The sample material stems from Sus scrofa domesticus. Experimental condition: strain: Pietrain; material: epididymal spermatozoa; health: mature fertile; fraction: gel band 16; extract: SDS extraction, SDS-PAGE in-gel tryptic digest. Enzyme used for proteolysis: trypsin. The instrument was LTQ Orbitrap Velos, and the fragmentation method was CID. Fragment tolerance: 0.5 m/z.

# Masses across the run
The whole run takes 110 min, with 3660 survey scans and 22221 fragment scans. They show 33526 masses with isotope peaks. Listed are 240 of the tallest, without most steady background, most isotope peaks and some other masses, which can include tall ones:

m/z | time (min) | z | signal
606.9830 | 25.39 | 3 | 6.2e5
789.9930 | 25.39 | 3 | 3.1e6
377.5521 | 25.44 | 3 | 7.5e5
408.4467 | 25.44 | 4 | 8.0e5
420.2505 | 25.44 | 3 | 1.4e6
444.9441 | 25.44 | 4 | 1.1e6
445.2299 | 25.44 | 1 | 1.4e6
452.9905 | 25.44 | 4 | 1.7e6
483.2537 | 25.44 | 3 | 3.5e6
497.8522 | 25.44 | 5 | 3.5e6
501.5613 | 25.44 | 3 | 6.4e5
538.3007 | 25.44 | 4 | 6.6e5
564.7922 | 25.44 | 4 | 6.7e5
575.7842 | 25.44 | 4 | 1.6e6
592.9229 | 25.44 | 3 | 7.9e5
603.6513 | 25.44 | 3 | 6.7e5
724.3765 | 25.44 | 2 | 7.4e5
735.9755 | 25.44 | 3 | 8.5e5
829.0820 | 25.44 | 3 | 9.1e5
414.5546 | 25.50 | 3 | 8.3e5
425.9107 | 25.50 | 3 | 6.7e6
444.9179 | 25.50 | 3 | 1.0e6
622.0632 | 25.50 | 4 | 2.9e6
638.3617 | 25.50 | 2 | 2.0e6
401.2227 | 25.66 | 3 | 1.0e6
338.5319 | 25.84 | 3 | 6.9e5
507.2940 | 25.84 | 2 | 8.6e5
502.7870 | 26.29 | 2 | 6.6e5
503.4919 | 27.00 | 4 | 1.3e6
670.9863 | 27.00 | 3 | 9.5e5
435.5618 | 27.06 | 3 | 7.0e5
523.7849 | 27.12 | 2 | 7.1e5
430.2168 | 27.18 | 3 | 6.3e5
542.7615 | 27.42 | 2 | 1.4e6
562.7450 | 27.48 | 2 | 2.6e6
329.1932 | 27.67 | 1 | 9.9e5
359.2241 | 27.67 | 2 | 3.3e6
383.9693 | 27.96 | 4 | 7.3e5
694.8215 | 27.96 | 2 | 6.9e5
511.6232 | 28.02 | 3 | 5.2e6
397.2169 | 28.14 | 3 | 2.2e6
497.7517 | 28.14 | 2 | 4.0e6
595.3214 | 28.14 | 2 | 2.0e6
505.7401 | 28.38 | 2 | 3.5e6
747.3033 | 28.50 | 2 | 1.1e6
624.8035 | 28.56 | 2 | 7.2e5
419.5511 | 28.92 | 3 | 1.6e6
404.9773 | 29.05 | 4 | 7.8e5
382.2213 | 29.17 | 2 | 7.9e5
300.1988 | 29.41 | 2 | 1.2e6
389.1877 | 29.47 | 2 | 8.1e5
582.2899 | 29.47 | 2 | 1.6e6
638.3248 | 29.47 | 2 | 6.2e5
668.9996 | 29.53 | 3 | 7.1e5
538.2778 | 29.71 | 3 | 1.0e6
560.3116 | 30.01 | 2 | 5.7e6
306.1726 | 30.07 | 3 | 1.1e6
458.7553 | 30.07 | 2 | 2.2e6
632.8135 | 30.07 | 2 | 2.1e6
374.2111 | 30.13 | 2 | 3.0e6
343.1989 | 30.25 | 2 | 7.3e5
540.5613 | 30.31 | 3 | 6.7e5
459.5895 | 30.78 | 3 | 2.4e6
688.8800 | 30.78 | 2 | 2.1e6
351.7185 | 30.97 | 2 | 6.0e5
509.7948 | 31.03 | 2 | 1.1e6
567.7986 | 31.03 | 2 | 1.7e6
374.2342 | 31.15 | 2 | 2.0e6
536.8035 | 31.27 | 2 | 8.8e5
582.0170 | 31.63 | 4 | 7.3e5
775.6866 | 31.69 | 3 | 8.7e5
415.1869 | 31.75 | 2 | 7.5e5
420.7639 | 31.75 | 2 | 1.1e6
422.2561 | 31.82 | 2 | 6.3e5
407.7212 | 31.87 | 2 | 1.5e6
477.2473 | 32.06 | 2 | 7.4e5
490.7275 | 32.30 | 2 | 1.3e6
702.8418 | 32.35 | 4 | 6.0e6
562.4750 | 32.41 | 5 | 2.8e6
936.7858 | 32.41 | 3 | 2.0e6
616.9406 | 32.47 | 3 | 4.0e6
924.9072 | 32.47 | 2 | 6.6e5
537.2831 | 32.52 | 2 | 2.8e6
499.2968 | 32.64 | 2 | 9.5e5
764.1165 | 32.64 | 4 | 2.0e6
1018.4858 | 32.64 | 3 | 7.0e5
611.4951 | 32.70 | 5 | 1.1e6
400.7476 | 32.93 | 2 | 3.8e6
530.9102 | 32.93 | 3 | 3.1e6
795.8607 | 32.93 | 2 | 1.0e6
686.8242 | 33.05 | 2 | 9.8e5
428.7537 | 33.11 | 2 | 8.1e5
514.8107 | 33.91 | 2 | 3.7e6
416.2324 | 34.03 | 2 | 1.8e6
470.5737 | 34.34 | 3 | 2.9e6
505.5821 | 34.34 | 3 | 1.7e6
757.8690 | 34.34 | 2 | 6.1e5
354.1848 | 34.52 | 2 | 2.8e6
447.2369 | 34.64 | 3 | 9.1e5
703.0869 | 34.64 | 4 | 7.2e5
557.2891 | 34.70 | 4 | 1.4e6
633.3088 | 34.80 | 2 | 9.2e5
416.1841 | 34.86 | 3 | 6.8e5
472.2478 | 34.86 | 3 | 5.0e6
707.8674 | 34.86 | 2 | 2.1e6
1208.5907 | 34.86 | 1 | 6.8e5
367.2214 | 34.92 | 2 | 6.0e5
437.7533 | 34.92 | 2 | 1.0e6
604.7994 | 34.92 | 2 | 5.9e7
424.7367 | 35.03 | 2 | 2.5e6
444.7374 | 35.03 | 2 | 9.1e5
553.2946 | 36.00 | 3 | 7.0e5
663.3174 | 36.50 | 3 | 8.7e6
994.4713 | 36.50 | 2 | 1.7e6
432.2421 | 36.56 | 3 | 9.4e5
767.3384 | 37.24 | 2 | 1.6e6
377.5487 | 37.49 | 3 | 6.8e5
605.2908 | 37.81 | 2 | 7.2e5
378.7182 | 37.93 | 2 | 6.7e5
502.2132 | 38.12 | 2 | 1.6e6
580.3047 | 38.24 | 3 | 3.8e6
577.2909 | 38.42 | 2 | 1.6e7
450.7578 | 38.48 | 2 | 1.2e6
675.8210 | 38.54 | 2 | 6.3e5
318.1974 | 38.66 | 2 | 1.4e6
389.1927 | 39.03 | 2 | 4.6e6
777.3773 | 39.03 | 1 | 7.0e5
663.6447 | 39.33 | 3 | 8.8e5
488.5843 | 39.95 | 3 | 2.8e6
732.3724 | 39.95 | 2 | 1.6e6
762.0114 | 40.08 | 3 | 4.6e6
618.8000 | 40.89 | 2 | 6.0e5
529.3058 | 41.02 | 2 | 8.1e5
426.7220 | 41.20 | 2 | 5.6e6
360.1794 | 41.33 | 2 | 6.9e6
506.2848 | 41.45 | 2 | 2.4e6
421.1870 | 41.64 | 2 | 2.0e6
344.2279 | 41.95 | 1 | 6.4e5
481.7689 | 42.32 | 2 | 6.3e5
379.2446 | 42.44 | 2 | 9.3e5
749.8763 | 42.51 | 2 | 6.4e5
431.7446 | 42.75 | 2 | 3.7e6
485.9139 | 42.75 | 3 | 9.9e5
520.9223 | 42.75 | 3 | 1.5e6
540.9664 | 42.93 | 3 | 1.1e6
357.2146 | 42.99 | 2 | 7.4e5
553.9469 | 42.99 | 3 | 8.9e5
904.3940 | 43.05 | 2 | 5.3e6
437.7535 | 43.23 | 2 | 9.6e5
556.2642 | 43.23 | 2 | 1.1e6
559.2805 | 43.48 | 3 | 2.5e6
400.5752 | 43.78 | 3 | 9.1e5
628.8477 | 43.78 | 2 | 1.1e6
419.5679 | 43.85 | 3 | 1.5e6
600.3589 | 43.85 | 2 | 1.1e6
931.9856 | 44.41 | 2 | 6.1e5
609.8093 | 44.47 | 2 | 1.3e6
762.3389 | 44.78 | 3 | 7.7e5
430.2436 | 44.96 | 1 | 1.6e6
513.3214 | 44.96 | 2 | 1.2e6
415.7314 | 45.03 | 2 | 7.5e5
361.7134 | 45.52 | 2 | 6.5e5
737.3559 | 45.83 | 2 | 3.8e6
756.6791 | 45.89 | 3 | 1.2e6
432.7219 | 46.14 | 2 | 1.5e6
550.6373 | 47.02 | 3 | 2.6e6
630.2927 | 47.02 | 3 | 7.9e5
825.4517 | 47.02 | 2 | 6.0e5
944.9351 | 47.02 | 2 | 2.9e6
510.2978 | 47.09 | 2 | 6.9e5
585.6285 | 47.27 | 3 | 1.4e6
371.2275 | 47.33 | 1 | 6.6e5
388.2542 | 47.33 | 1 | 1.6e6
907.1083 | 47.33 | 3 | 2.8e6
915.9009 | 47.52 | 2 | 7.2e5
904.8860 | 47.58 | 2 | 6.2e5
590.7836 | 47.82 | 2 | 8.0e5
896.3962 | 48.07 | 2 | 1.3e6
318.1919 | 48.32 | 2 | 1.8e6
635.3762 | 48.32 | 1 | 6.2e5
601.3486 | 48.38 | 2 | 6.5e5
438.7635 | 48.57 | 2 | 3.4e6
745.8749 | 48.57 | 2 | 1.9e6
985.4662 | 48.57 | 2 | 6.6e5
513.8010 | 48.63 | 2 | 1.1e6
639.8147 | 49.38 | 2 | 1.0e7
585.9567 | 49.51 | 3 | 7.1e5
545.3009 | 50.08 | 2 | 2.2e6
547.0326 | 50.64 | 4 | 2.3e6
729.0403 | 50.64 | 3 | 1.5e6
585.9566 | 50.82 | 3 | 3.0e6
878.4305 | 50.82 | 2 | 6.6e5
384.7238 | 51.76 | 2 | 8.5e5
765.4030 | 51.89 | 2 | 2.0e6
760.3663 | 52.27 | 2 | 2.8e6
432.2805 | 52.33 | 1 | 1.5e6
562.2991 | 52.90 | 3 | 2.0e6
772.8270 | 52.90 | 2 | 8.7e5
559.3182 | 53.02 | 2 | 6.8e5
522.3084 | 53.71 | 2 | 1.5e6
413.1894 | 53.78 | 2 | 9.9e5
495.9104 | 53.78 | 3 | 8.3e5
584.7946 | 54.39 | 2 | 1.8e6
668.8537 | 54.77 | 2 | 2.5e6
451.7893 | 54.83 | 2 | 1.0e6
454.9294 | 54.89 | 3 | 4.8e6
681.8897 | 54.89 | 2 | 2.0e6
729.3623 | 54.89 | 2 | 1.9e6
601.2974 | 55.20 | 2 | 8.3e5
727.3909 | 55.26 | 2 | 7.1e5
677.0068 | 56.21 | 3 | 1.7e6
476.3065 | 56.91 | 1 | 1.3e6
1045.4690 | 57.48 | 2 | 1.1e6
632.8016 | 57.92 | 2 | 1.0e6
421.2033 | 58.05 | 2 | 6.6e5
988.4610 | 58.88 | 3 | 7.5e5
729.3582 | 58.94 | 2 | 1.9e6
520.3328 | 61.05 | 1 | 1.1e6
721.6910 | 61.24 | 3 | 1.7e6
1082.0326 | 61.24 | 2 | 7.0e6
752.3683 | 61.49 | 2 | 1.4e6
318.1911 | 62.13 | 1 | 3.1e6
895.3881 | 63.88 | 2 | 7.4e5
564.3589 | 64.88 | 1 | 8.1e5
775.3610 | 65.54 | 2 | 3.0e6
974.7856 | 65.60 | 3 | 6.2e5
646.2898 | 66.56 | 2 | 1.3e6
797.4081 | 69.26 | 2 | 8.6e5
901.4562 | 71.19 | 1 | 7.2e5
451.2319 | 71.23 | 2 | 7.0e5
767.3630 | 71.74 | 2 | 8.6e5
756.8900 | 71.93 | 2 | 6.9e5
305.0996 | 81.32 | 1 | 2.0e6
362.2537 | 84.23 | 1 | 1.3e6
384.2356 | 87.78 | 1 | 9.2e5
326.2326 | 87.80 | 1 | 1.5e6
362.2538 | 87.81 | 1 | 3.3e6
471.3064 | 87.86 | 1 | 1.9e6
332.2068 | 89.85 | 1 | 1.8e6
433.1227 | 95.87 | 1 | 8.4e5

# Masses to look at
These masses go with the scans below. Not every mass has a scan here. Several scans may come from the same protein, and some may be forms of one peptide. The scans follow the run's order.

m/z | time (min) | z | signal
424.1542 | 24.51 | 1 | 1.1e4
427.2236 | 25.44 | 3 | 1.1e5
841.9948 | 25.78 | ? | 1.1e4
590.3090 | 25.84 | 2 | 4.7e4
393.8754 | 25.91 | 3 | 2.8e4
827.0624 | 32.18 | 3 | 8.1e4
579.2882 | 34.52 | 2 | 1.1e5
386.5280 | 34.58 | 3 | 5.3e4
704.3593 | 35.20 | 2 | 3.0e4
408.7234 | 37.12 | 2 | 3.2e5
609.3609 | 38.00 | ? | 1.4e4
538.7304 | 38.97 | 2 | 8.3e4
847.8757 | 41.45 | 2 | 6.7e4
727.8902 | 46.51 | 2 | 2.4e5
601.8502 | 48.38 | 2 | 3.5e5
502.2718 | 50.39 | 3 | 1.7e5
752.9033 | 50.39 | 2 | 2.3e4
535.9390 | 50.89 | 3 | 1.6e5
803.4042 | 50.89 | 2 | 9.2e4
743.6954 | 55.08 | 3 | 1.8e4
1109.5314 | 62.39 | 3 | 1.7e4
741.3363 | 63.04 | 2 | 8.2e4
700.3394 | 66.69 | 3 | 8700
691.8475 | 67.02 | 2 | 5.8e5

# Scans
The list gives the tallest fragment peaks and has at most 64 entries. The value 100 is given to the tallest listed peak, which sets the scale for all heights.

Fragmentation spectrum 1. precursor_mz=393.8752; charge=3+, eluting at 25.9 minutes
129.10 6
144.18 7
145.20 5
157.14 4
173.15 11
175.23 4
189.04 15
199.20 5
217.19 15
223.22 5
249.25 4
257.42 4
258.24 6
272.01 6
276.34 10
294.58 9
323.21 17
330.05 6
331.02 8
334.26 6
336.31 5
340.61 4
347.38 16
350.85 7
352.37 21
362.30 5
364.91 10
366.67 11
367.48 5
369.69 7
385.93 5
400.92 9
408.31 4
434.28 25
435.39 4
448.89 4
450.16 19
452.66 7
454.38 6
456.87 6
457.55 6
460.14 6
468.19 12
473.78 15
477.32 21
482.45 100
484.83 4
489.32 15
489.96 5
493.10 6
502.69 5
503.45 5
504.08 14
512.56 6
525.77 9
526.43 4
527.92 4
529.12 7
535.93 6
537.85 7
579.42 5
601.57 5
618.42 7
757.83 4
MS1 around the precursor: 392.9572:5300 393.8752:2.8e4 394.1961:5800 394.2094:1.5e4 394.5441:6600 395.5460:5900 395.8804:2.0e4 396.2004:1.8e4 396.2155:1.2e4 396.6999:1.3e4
Annotation: {"y1 +R": 175.23, "y2 +T": 276.34, "y3 +A": 347.38, "y4 +S": 434.28, "y7++ +RPL": 400.92, "y8++ +Y": 482.45, "b2 +DT": 217.19, "b2-H2O": 199.20, "b6-H2O++": 364.91, "a3": 352.37, "y4 M+1": 435.39}
Shortlist:
1) DTYRPLSATR, 0.99
Source protein: Leucine-rich repeat-containing protein 37A2 (A0A480K3B4)

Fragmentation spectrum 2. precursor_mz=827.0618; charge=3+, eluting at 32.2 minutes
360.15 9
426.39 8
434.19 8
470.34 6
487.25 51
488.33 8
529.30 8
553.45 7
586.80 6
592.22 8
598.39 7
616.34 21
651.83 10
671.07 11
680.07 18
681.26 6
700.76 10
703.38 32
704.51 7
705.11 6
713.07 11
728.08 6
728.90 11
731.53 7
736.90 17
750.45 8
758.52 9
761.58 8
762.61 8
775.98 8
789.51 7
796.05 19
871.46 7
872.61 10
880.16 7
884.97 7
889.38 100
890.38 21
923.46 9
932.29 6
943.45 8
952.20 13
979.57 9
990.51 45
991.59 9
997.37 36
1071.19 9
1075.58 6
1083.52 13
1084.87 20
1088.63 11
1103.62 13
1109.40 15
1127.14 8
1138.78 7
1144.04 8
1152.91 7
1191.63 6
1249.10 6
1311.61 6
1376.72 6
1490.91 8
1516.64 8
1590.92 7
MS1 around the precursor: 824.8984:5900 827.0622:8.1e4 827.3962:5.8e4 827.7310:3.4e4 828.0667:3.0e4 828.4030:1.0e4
Annotation: {"y4": 487.25, "y5 +E": 616.34, "y6 +S": 703.38, "y8 +GE": 889.38, "y9 +T": 990.51, "y10 +L": 1103.62, "y20++": 1083.52, "y21++ +S": 1127.14, "y22+++ +I": 789.51, "b5": 529.30, "b10": 1088.63, "b13 +NSS": 1376.72, "b15 +LT": 1590.92, "b15++": 796.05, "b19++": 997.37, "b21++ +PQ": 1109.40, "y4-NH3": 470.34, "y5-H2O": 598.39, "y8-H2O": 871.46, "y11-H2O++": 586.80, "b13-H2O++": 680.07, "b18-H2O++": 923.46, "b22-H2O++": 1144.04, "y4 M+1": 488.33, "y6 M+1": 704.51, "y8 M+1": 890.38, "y9 M+1": 991.59}
Shortlist:
1) LISSQGC(cam)KVDNSSLTGESEPQSR, 0.99
Source protein: Sodium/potassium-transporting ATPase subunit alpha (ATP1A4, A0A344X2S4)

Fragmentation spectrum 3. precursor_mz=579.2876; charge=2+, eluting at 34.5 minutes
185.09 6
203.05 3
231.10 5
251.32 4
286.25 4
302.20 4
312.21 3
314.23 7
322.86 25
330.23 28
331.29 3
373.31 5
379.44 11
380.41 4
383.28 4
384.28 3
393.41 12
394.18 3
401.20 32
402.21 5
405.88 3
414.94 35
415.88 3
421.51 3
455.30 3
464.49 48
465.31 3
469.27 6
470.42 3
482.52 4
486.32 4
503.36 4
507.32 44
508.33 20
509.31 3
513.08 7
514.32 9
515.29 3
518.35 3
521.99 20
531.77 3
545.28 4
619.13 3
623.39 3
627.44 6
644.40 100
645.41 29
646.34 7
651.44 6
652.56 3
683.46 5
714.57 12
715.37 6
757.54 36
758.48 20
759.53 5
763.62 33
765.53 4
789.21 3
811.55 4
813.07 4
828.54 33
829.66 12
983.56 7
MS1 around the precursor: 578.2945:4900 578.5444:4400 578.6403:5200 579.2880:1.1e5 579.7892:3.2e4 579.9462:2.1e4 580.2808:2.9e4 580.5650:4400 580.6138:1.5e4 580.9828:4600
Annotation: {"y3 +FAR": 393.41, "y4 +N": 507.32, "y5 +H": 644.40, "y5++": 322.86, "y6 +L": 757.54, "y6++": 379.44, "y7 +A": 828.54, "y7++": 414.94, "y8++ +V": 464.49, "y9++ +D": 521.99, "b2 +DD": 231.10, "b3 +V": 330.23, "b4 +A": 401.20, "b5 +L": 514.32, "b6 +H": 651.44, "b7 +N": 765.53, "b9 +FA": 983.56, "y5-NH3": 627.44, "y7-NH3": 811.55, "b3-H2O": 312.21, "b4-H2O": 383.28, "a3": 302.20, "a4": 373.31, "a5": 486.32, "a6": 623.39, "b4 M+1": 402.21, "b5 M+1": 515.29, "y5 M+1": 645.41, "b6 M+1": 652.56, "y6 M+1": 758.48, "y7 M+1": 829.66}
Shortlist:
1) DDVALHNFAR, 0.99
Source protein: Ferritin (A0A8D1JAQ7)

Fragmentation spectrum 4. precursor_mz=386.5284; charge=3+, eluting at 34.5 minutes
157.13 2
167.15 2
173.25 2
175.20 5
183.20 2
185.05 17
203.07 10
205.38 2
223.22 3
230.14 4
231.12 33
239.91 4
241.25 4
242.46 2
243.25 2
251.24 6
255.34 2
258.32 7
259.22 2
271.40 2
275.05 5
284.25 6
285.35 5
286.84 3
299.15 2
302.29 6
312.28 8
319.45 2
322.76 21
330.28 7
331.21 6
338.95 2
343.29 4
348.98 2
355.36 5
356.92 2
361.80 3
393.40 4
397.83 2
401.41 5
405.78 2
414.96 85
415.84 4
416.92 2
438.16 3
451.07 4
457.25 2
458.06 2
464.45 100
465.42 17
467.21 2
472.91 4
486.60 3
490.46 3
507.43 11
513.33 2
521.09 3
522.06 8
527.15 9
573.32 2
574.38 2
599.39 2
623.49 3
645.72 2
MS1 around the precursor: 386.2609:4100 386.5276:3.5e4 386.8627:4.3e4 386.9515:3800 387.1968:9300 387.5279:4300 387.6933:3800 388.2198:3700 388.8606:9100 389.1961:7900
The same neutral mass as scan 3, in a different charge state and at about the same time. The peaks in common include that scan's b2, b3, y3, y4, y5++, y7++, y8++ and y9++.
Annotation: {"y1 +R": 175.20, "y3 +FA": 393.40, "y4 +N": 507.43, "y5++ +H": 322.76, "y7++ +AL": 414.96, "y8++ +V": 464.45, "y9++ +D": 522.06, "b2 +DD": 231.12, "b3 +V": 330.28, "b3-H2O": 312.28, "a2": 203.07, "a3": 302.29}
Shortlist:
1) DDVALHNFAR, 0.99
Source protein: Ferritin (A0A8D1JAQ7)

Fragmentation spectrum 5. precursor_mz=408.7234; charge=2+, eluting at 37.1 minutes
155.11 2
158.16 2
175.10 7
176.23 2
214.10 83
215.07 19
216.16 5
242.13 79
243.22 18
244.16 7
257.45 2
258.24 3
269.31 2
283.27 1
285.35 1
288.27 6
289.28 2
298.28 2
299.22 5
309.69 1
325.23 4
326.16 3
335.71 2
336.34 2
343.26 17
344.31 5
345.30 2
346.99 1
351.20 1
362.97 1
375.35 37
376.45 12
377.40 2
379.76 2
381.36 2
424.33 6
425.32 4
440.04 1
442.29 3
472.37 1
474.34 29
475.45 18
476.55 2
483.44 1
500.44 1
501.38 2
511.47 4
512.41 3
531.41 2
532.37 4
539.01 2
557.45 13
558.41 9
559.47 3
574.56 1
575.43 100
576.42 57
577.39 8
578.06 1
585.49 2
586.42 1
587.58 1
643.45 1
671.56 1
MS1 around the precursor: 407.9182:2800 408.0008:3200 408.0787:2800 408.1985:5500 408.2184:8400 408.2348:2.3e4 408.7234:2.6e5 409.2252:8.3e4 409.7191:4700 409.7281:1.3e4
Annotation: {"y3 +DIK": 375.35, "y4 +V": 474.34, "y5 +T": 575.43, "y5++": 288.27, "b3 +SGP": 242.13, "b4 +T": 343.26, "b5 +V": 442.29, "b4-H2O": 325.23, "b5-H2O": 424.33, "a3": 214.10, "y5-H2O or b6": 557.45, "y3 M+1": 376.45}
Shortlist:
1) SGPTVDIK, 0.75
2) something else, 0.25
Source protein: AHNAK nucleoprotein (A0A8D0Q4K5), if the peptide is right

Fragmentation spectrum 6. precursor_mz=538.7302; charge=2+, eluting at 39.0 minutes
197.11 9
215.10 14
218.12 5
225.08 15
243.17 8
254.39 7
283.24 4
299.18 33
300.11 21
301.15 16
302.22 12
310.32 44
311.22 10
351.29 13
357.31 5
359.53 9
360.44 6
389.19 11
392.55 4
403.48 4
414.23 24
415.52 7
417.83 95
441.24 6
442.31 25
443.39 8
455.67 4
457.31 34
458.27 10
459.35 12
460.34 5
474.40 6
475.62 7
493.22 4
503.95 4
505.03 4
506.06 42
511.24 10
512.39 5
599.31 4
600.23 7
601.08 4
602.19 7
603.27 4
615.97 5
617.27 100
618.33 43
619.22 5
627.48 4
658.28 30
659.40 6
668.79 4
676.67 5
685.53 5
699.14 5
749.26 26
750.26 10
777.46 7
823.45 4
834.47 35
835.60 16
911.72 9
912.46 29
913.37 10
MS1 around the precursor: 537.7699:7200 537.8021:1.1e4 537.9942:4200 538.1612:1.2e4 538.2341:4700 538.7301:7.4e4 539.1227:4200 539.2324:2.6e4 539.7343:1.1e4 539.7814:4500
Annotation: {"y2 +YK": 310.32, "y3 +F": 457.31, "y4 +C(cam)": 617.27, "y5 +C(cam)": 777.46, "y5++": 389.19, "y6 +G": 834.47, "y6++": 417.83, "y7++ +L": 474.40, "b2 +EL": 243.17, "y4-NH3": 600.23, "b2-H2O": 225.08, "b4-H2O": 442.31, "b5-H2O": 602.19, "b6-H2O": 749.26, "b7-H2O": 912.46, "a2": 215.10, "b4-H2O M+1": 443.39, "y3 M+1": 458.27, "y4 M+1": 618.33, "b6-H2O M+1": 750.26, "y6 M+1": 835.60, "b7-H2O M+1": 913.37}
Shortlist:
1) ELGC(cam)C(cam)FYK, 0.99
Source protein: Rho guanine nucleotide exchange factor 7 isoform e (A0A480W894)

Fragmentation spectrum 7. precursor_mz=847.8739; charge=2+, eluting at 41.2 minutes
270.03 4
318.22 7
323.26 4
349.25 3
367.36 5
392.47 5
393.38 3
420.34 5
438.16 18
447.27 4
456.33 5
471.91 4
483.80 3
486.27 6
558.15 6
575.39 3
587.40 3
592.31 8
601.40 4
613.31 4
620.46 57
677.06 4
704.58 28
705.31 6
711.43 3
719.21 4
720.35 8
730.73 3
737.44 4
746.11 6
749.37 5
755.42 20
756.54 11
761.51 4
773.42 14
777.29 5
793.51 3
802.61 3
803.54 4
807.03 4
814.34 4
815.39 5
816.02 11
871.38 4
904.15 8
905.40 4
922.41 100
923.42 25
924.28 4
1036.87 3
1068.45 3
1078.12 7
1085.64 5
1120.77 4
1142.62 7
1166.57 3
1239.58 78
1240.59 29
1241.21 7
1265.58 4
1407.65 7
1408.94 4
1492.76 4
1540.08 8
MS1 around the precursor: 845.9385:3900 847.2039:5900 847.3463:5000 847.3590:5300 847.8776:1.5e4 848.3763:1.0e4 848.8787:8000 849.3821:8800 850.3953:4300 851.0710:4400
Annotation: {"y3 +QYH": 447.27, "y4 +Q": 575.39, "y7 +PSY": 922.41, "y8 +Y": 1085.64, "y9 +G": 1142.62, "y10 +P": 1239.58, "y10++": 620.46, "y12 +PA": 1407.65, "y12++": 704.58, "b5": 456.33, "b8 +PGY": 773.42, "y5-H2O": 720.35, "y7-NH3": 905.40, "y8-NH3": 1068.45, "b5-H2O": 438.16, "b7-H2O": 592.31, "b8-H2O": 755.42, "b8-H2O M+1": 756.54, "y7 M+1": 923.42, "y10 M+1": 1240.59}
Shortlist:
1) EGTPAPGYPSYQQYH, 0.99
Source protein: Mitochondrial import inner membrane translocase subunit TIM17 (TIMM17B, A0A4X1VJI6)

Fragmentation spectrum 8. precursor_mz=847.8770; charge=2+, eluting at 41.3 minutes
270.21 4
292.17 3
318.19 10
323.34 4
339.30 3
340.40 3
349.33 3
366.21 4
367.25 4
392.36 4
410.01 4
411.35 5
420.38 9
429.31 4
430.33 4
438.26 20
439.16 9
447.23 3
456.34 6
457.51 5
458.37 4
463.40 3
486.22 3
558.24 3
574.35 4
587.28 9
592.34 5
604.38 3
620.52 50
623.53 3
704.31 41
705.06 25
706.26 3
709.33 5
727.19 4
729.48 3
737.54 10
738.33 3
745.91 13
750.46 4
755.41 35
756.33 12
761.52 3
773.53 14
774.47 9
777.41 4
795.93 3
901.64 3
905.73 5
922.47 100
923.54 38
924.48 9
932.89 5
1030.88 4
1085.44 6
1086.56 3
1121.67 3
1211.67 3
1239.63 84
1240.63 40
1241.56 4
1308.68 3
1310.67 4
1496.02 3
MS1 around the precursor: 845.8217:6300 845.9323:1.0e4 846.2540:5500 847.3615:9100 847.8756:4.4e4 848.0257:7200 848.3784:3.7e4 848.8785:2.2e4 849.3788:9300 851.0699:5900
The same precursor as scan 7 and at about the same time. Recurring here: scan 7's b5, b8, y3, y7, y8, y10, y10++ and y12++.
Annotation: {"y3 +QYH": 447.23, "y7": 922.47, "y8 +Y": 1085.44, "y10 +PG": 1239.63, "y10++": 620.52, "y11 +A": 1310.67, "y12++ +P": 704.31, "b5": 456.34, "b8 +PGY": 773.53, "y3-H2O": 429.31, "y4-NH3": 558.24, "y13-H2O++": 745.91, "b3-H2O": 270.21, "b4-H2O": 367.25, "b5-H2O": 438.26, "b7-H2O": 592.34, "y7 M+1": 923.54, "y8 M+1": 1086.56, "y10 M+1": 1240.63}
Shortlist:
1) EGTPAPGYPSYQQYH, 0.99
Source protein: Mitochondrial import inner membrane translocase subunit TIM17 (TIMM17B, A0A4X1VJI6)

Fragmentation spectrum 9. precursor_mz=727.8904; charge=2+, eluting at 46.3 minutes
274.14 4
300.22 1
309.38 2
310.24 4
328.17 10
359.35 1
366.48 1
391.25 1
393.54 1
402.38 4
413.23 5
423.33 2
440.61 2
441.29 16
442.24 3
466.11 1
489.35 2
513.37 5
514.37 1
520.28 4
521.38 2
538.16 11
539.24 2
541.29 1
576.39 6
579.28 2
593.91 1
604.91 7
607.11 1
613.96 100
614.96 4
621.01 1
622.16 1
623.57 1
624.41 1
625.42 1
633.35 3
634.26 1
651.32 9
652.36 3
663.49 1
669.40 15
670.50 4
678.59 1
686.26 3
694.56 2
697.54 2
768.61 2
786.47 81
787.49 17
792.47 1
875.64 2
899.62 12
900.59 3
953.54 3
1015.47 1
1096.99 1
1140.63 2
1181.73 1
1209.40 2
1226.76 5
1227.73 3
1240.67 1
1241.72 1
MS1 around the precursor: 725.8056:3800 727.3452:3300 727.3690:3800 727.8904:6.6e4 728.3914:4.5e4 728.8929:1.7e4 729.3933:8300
Annotation: {"y3 +PSA": 274.14, "y4 +K": 402.38, "y6 +SS": 576.39, "y8 +PL": 786.47, "y9 +I": 899.62, "y12 +PTE": 1226.76, "y12++": 613.96, "b6": 669.40, "y9-H2O++": 441.29, "y12-H2O++": 604.91, "b6-H2O": 651.32, "b6 M+1": 670.50, "y8 M+1": 787.49, "y9 M+1": 900.59, "y12 M+1": 1227.73}
Shortlist:
1) EVPTEIPLSSKPSA, 0.99
Source protein: Rho guanine nucleotide exchange factor 7 isoform e (A0A480W894)

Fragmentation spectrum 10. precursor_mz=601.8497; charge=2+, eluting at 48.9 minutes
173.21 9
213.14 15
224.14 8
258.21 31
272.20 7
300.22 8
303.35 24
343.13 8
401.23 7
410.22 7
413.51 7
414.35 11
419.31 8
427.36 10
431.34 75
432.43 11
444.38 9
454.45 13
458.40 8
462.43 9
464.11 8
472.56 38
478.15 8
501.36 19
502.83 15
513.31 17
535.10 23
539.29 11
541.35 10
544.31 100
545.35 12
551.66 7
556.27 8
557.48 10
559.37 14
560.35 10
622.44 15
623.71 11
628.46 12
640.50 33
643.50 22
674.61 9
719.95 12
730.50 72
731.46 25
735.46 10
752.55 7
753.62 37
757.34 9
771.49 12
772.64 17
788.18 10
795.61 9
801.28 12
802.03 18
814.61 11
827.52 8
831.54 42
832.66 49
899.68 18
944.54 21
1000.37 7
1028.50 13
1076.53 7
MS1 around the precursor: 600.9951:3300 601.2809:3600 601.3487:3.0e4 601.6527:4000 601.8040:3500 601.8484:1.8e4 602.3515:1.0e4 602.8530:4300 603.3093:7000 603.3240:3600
Annotation: {"y2 +QR": 303.35, "y3 +Q": 431.34, "y4 +L": 544.31, "y5 +V": 643.50, "y6 +S": 730.50, "y7 +T": 831.54, "y8 +L": 944.54, "b3 +SAV": 258.21, "b6 +LTS": 559.37, "b8 +VL": 771.49, "b9 +Q": 899.68, "b6-H2O": 541.35, "b7-H2O": 640.50, "b8-H2O": 753.62, "a5": 444.38, "y3 M+1": 432.43, "y4 M+1": 545.35, "y6 M+1": 731.46}
Shortlist:
1) SAVLTSVLQQR at M+1, 0.90
Source protein: Membrane cofactor protein (LOC100736569, A0A8D1VQH9)

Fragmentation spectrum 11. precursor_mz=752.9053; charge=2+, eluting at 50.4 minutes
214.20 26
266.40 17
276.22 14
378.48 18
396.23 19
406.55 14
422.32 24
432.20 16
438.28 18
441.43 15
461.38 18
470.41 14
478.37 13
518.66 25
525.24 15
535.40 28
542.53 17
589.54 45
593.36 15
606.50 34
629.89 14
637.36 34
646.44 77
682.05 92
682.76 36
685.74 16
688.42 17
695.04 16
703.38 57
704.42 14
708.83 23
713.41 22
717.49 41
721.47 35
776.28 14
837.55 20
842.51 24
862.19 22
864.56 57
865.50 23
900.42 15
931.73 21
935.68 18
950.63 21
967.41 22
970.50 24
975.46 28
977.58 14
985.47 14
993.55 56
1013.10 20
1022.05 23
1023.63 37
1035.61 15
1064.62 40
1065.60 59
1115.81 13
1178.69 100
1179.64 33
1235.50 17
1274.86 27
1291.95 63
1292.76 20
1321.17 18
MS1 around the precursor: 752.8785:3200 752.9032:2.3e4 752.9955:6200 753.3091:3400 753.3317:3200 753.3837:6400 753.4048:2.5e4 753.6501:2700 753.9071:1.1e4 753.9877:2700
Annotation: {"y3 +FKK": 422.32, "y4 +L": 535.40, "y5 +A": 606.50, "y7 +EE": 864.56, "y8 +E": 993.55, "y9 +A": 1064.62, "y10 +N": 1178.69, "y11++ +L": 646.44, "y12++ +N": 703.38, "b2 +VN": 214.20, "b4 +LN": 441.43, "b9": 970.50, "b10-H2O": 1065.60, "y7 M+1": 865.50, "y10 M+1": 1179.64}
Shortlist:
1) VNLNAEEEALFKK, 0.99
Source protein: L-lactate dehydrogenase C chain (LDHC, Q9TSX5)

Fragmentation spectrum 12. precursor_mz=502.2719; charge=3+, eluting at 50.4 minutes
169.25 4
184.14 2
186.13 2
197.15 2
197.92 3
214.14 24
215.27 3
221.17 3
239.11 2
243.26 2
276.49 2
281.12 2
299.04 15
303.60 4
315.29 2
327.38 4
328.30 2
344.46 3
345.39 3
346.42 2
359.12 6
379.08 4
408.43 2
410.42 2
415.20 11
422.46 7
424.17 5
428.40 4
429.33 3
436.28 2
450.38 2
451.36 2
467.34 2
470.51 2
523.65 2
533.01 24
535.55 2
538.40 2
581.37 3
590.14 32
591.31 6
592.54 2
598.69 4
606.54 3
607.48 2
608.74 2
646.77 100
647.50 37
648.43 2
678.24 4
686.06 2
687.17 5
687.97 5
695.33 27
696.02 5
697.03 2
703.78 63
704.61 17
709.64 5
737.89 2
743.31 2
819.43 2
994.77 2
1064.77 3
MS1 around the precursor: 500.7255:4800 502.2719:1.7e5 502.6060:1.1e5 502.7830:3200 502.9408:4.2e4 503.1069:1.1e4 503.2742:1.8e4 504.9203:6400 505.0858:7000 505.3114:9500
Same neutral mass as scan 11, at another charge and at about the same time. Recurring here: scan 11's b2, y3, y4, y5, y9, y11++ and y12++.
Annotation: {"y3 +FKK": 422.46, "y4 +L": 535.55, "y5 +A": 606.54, "y9": 1064.77, "y9++": 533.01, "y10++ +N": 590.14, "y11++ +L": 646.77, "y12++ +N": 703.78, "b2 +VN": 214.14, "b3 +L": 327.38, "y12-NH3++": 695.33, "b2-NH3": 197.15}
Shortlist:
1) VNLNAEEEALFKK, 0.99
Source protein: L-lactate dehydrogenase C chain (LDHC, Q9TSX5)

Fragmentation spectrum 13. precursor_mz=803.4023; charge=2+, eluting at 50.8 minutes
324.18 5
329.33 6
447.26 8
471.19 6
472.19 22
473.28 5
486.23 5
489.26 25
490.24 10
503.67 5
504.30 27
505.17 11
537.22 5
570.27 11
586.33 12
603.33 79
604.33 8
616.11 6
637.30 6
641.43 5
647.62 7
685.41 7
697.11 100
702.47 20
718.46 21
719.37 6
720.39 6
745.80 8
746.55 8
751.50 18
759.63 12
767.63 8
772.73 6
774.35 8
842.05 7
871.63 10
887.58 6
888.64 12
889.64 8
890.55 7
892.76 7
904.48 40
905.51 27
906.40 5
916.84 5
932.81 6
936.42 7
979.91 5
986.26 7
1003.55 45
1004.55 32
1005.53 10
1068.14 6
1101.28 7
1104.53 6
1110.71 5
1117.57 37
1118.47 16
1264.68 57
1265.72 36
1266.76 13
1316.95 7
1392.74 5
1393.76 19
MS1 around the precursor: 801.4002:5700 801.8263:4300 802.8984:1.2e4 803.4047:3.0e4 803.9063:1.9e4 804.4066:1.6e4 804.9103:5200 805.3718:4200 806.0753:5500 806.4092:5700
Annotation: {"y4": 447.26, "y5 +G": 504.30, "y6 +V": 603.33, "y7 +D": 718.46, "y8 +W": 904.48, "y9 +V": 1003.55, "y10 +N": 1117.57, "y11 +F": 1264.68, "y12 +K": 1392.74, "y12++": 697.11, "y13++ +V": 746.55, "b4": 489.26, "b6 +NV": 702.47, "b7 +W": 888.64, "y5-H2O": 486.23, "b3-H2O": 324.18, "b4-H2O": 471.19, "b4-NH3": 472.19, "b6-NH3": 685.41, "b5-NH3 or y6-NH3": 586.33, "b4-NH3 M+1": 473.28, "b4 M+1": 490.24, "y5 M+1": 505.17, "y6 M+1": 604.33, "y7 M+1": 719.37, "b7 M+1": 889.64, "y8 M+1": 905.51, "y9 M+1": 1004.55, "y10 M+1": 1118.47, "y11 M+1": 1265.72}
Shortlist:
1) NVKFNVWDVGGQDK, 0.99
Source protein: ADP-ribosylation factor 6 (ARF6, Q007T5)

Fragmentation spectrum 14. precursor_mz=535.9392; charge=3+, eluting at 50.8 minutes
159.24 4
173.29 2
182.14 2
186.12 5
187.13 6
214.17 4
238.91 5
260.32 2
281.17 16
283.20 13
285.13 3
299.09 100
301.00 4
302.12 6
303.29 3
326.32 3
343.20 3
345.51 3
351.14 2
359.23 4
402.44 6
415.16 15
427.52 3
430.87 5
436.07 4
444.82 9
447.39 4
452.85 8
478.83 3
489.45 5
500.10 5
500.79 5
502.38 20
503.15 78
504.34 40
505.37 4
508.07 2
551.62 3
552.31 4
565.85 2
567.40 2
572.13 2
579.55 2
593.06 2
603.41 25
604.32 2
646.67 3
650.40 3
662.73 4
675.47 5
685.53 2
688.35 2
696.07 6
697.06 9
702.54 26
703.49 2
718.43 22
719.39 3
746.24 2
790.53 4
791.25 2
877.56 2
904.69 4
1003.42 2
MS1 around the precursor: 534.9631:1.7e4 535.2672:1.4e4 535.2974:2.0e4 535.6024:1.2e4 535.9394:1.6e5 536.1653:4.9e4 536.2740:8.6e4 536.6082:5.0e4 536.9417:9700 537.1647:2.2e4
Same neutral mass as scan 13, at another charge and at about the same time. Recurring here: that scan's b4, b6, y4, y5, y7 and y12++.
Annotation: {"y4": 447.39, "y5 +G": 504.34, "y7 +DV": 718.43, "y8++ +W": 452.85, "y12++": 697.06, "b2 +NV": 214.17, "b4 +KF": 489.45, "b6 +NV": 702.54, "b7++ +W": 444.82, "y9++ or b8++": 502.38, "y6 or b5": 603.41, "Imm-W": 159.24, "y5 M+1": 505.37, "b6 M+1": 703.49, "y7 M+1": 719.39}
Shortlist:
1) NVKFNVWDVGGQDK, 0.99
Source protein: ADP-ribosylation factor 6 (ARF6, Q007T5)

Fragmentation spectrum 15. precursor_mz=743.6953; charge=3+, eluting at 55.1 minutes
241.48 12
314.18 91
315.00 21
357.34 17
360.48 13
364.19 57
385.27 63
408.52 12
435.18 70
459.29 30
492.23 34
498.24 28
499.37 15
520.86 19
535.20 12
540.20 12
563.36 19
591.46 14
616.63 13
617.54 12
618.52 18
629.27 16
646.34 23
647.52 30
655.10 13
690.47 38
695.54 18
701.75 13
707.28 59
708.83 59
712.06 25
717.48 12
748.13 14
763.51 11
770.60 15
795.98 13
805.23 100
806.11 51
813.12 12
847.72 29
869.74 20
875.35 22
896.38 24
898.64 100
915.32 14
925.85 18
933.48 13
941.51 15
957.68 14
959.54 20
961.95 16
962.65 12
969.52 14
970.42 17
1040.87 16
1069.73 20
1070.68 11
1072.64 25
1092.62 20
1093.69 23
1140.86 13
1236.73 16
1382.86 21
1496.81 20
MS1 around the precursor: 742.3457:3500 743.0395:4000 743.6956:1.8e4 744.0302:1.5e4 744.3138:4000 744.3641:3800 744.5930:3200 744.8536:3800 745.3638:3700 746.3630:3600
Annotation: {"y3 +GKR": 360.48, "y4 +V": 459.29, "y6 +ST": 647.52, "y8 +IS": 847.72, "y14++": 805.23, "y15++ +E": 869.74, "y17++ +AG": 933.48, "b3 +C(pyrocam)GY": 364.19, "b4 +A": 435.18, "b5 +G": 492.23, "b10": 1072.64, "b11++ +Y": 618.52, "b12 +F": 1382.86, "y7-NH3": 717.48}
Shortlist:
1) C(pyrocam)GYAGEPRPTYFISSTVGKR, 0.70
2) something else, 0.30
Source protein: Actin like 7B (A0A8D1MNQ7), if the peptide is right

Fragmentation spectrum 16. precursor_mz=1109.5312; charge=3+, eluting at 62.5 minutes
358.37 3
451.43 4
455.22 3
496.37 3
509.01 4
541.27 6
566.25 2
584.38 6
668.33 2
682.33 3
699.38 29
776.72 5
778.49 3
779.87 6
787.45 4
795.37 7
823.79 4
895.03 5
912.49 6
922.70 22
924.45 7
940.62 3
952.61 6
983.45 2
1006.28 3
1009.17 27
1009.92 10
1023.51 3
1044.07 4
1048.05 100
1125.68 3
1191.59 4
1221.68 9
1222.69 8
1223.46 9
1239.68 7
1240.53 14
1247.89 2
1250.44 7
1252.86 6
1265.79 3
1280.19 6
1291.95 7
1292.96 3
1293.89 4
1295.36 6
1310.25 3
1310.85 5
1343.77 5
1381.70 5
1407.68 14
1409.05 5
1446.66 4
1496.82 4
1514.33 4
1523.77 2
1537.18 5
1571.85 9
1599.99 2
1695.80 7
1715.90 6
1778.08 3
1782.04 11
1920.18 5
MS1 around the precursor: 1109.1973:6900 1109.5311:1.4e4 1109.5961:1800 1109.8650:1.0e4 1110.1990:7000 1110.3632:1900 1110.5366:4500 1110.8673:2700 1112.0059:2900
Annotation: {"y7": 922.70, "y10 +PGY": 1239.68, "y11 +A": 1310.85, "y12 +P": 1407.68, "y17": 1920.18, "y24++": 1343.77, "b20++": 1044.07, "y22++ or y10-H2O": 1221.68}
Shortlist:
1) NAPPFLEDPSQLPPKEGTPAPGYPSYQQYH at M+1, 0.55
2) something else, 0.45
Source protein: Mitochondrial import inner membrane translocase subunit TIM17 (TIMM17B, A0A4X1VJI6), if the peptide is right

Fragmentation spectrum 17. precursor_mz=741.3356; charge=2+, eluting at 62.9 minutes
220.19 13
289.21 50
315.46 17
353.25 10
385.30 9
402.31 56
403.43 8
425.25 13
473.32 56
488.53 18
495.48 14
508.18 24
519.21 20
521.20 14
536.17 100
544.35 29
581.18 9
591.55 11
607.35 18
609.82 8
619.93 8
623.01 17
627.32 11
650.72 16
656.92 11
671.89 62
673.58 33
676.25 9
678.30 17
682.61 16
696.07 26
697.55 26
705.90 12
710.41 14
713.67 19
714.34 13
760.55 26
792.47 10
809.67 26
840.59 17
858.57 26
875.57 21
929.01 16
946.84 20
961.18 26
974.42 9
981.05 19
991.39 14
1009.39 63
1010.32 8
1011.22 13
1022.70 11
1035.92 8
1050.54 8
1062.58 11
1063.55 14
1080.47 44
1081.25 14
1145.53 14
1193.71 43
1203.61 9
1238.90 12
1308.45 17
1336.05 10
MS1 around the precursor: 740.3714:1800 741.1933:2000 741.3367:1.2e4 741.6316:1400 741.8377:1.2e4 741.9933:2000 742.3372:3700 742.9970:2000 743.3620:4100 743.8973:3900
Annotation: {"y2 +NR": 289.21, "y3 +I": 402.31, "y4 +A": 473.32, "y5 +A": 544.35, "y6 +E": 673.58, "y7 +S": 760.55, "y8 +D": 875.57, "b4": 536.17, "b5 +A": 607.35, "b9": 1009.39, "b10 +A": 1080.47, "b11 +I": 1193.71, "y3-NH3": 385.30, "y11-H2O++": 619.93, "b4-NH3": 519.21, "b7-NH3": 792.47, "b9-H2O": 991.39, "b10-H2O": 1062.58, "b10-NH3": 1063.55, "a4": 508.18, "y3 M+1": 403.43, "b9 M+1": 1010.32}
Shortlist:
1) (pyro)-QNFYADSEAAINR, 0.99
Source protein: Ferritin (A0A8D1JAQ7)

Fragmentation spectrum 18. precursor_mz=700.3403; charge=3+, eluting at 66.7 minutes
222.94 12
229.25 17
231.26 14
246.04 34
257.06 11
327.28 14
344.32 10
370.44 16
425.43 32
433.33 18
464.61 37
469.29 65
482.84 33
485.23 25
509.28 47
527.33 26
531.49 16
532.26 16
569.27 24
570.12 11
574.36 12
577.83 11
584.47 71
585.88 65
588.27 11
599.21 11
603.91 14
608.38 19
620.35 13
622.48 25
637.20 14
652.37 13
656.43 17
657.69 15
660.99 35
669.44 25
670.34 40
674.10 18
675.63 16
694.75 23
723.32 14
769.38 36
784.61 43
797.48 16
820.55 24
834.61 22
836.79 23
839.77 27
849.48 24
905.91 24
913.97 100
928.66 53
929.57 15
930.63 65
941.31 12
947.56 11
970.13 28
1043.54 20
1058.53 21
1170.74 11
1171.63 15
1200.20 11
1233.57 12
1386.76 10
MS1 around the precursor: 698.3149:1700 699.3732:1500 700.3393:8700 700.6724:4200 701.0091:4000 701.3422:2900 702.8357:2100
Annotation: {"y3 +FFR": 469.29, "y4 +D": 584.47, "y7 +C(cam)AL": 928.66, "y9 +NQ": 1170.74, "y9++": 585.88, "y13++": 784.61, "y16++ +LEE": 970.13, "b4": 532.26, "b9": 1043.54, "b10 +Q": 1171.63, "b11-H2O++": 657.69, "a2": 246.04, "parent-H2O+++": 694.75}
Shortlist:
1) C(cam)LEEGKLVNQC(cam)ALDFFR, 0.90
Source protein: NADH dehydrogenase [ubiquinone] 1 alpha subcomplex subunit 8 (NDUFA8, F1SLR1)

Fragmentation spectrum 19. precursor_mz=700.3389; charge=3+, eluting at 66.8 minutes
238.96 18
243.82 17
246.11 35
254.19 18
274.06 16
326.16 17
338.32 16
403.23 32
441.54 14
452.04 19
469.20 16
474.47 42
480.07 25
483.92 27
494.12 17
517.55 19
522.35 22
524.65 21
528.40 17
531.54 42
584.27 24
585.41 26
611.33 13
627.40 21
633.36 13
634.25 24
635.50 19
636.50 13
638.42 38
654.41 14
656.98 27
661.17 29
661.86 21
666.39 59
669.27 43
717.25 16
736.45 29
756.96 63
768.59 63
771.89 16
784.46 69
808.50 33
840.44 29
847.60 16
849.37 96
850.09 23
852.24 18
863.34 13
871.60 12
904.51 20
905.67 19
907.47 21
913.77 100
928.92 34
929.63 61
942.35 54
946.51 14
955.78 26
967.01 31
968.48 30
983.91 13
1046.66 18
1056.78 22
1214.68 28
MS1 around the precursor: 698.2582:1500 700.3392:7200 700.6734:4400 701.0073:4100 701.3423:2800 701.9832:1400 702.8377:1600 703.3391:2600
Same precursor as scan 18 and at about the same time. Recurring here: scan 18's y3, y4 and y13++.
Annotation: {"y3 +FFR": 469.20, "y4 +D": 584.27, "y6 +AL": 768.59, "y8 +QC(cam)": 1056.78, "y10++ +VN": 635.50, "y13++ +GKL": 784.46, "y14++ +E": 849.37, "y15++ +E": 913.77, "b2 +C(cam)L": 274.06, "b3 +E": 403.23, "b8": 929.63, "b9++ +N": 522.35, "b11++ +QC(cam)": 666.39, "a2": 246.11}
Shortlist:
1) C(cam)LEEGKLVNQC(cam)ALDFFR, 0.99
Source protein: NADH dehydrogenase [ubiquinone] 1 alpha subcomplex subunit 8 (NDUFA8, F1SLR1)

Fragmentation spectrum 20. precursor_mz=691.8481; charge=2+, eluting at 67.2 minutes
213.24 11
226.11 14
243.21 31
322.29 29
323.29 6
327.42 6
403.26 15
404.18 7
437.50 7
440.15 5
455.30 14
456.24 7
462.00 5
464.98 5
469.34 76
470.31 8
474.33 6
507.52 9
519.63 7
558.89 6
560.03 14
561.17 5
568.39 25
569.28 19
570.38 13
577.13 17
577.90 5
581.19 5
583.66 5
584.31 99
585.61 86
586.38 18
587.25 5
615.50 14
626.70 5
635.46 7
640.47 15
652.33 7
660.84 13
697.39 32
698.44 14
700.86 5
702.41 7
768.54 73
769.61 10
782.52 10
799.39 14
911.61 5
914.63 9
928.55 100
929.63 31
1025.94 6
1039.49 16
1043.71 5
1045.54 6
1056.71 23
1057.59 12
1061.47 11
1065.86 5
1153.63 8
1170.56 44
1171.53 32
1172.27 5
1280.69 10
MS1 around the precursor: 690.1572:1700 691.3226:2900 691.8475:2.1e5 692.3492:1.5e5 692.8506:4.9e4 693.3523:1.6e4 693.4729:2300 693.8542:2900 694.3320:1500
Compared with scan 19, this peptide measures about 716.31 Da lighter. Recurring here: scan 19's y3, y4, y6, y8 and y10++. Shifted by that mass: that scan's b8 to 213.24 (b2 here).
Annotation: {"y2 +FR": 322.29, "y3 +F": 469.34, "y4 +D": 584.31, "y5 +L": 697.39, "y6 +A": 768.54, "y7 +C(cam)": 928.55, "y7++": 464.98, "y8 +Q": 1056.71, "y9 +N": 1170.56, "y9++": 585.61, "y10++ +V": 635.46, "b2 +LV": 213.24, "b3 +N": 327.42, "b4 +Q": 455.30, "b5 +C(cam)": 615.50, "b7 +AL": 799.39, "b8 +D": 914.63, "b9 +F": 1061.47, "y7-NH3": 911.61, "y8-NH3": 1039.49, "y9-NH3": 1153.63, "b4-H2O": 437.50, "b7-NH3": 782.52, "b9-H2O": 1043.71, "y3 M+1": 470.31, "y5 M+1": 698.44, "y6 M+1": 769.61, "y7 M+1": 929.63, "y8 M+1": 1057.59, "y9 M+1": 1171.53}
Shortlist:
1) LVNQC(cam)ALDFFR, 0.99
Source protein: NADH dehydrogenase [ubiquinone] 1 alpha subcomplex subunit 8 (NDUFA8, F1SLR1)

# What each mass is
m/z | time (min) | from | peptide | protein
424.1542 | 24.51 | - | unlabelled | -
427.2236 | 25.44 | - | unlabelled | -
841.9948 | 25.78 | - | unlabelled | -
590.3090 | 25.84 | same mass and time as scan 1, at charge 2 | DTYRPLSATR | Leucine-rich repeat-containing protein 37A2 (A0A480K3B4)
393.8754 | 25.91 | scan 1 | DTYRPLSATR | Leucine-rich repeat-containing protein 37A2 (A0A480K3B4)
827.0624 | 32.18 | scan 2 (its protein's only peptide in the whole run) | LISSQGC(cam)KVDNSSLTGESEPQSR | ATP1A4 (rests on one peptide)
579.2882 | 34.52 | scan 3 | DDVALHNFAR | Ferritin (A0A8D1JAQ7)
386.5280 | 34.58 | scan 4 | DDVALHNFAR | Ferritin (A0A8D1JAQ7)
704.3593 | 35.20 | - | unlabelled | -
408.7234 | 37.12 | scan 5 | SGPTVDIK (uncertain) | AHNAK nucleoprotein (A0A8D0Q4K5), if the peptide is right
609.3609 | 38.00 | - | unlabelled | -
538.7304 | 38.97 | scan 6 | ELGC(cam)C(cam)FYK | Rho guanine nucleotide exchange factor 7 isoform e (A0A480W894)
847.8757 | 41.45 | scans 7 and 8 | EGTPAPGYPSYQQYH | TIMM17B
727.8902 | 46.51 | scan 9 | EVPTEIPLSSKPSA | Rho guanine nucleotide exchange factor 7 isoform e (A0A480W894)
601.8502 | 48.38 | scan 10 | SAVLTSVLQQR at M+1 | Membrane cofactor protein (A0A8D1VQH9)
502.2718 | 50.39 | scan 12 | VNLNAEEEALFKK | LDHC
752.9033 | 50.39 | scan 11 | VNLNAEEEALFKK | LDHC
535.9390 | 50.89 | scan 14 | NVKFNVWDVGGQDK | ARF6
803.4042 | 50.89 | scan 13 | NVKFNVWDVGGQDK | ARF6
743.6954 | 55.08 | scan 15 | C(pyrocam)GYAGEPRPTYFISSTVGKR (uncertain) | Actin like 7B (A0A8D1MNQ7), if the peptide is right
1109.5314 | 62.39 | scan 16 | NAPPFLEDPSQLPPKEGTPAPGYPSYQQYH at M+1 (uncertain) | TIMM17B, if the peptide is right
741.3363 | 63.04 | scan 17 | (pyro)-QNFYADSEAAINR | Ferritin (A0A8D1JAQ7)
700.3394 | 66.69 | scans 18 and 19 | C(cam)LEEGKLVNQC(cam)ALDFFR | NDUFA8
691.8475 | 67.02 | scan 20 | LVNQC(cam)ALDFFR | NDUFA8

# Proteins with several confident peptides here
- Scans 3, 4 and 17: 2 peptides of Ferritin (A0A8D1JAQ7). These scans cover residues 70-82 and 104-113 of its 242 residues.
- Scans 6 and 9: 2 peptides of Rho guanine nucleotide exchange factor 7 isoform e (A0A480W894). These scans cover residues 815-822 and 865-878 of its 916 residues.
- Scans 18, 19 and 20: 2 peptides of NADH dehydrogenase [ubiquinone] 1 alpha subcomplex subunit 8 (NDUFA8, F1SLR1). These scans cover residues 133-149 of its 249 residues.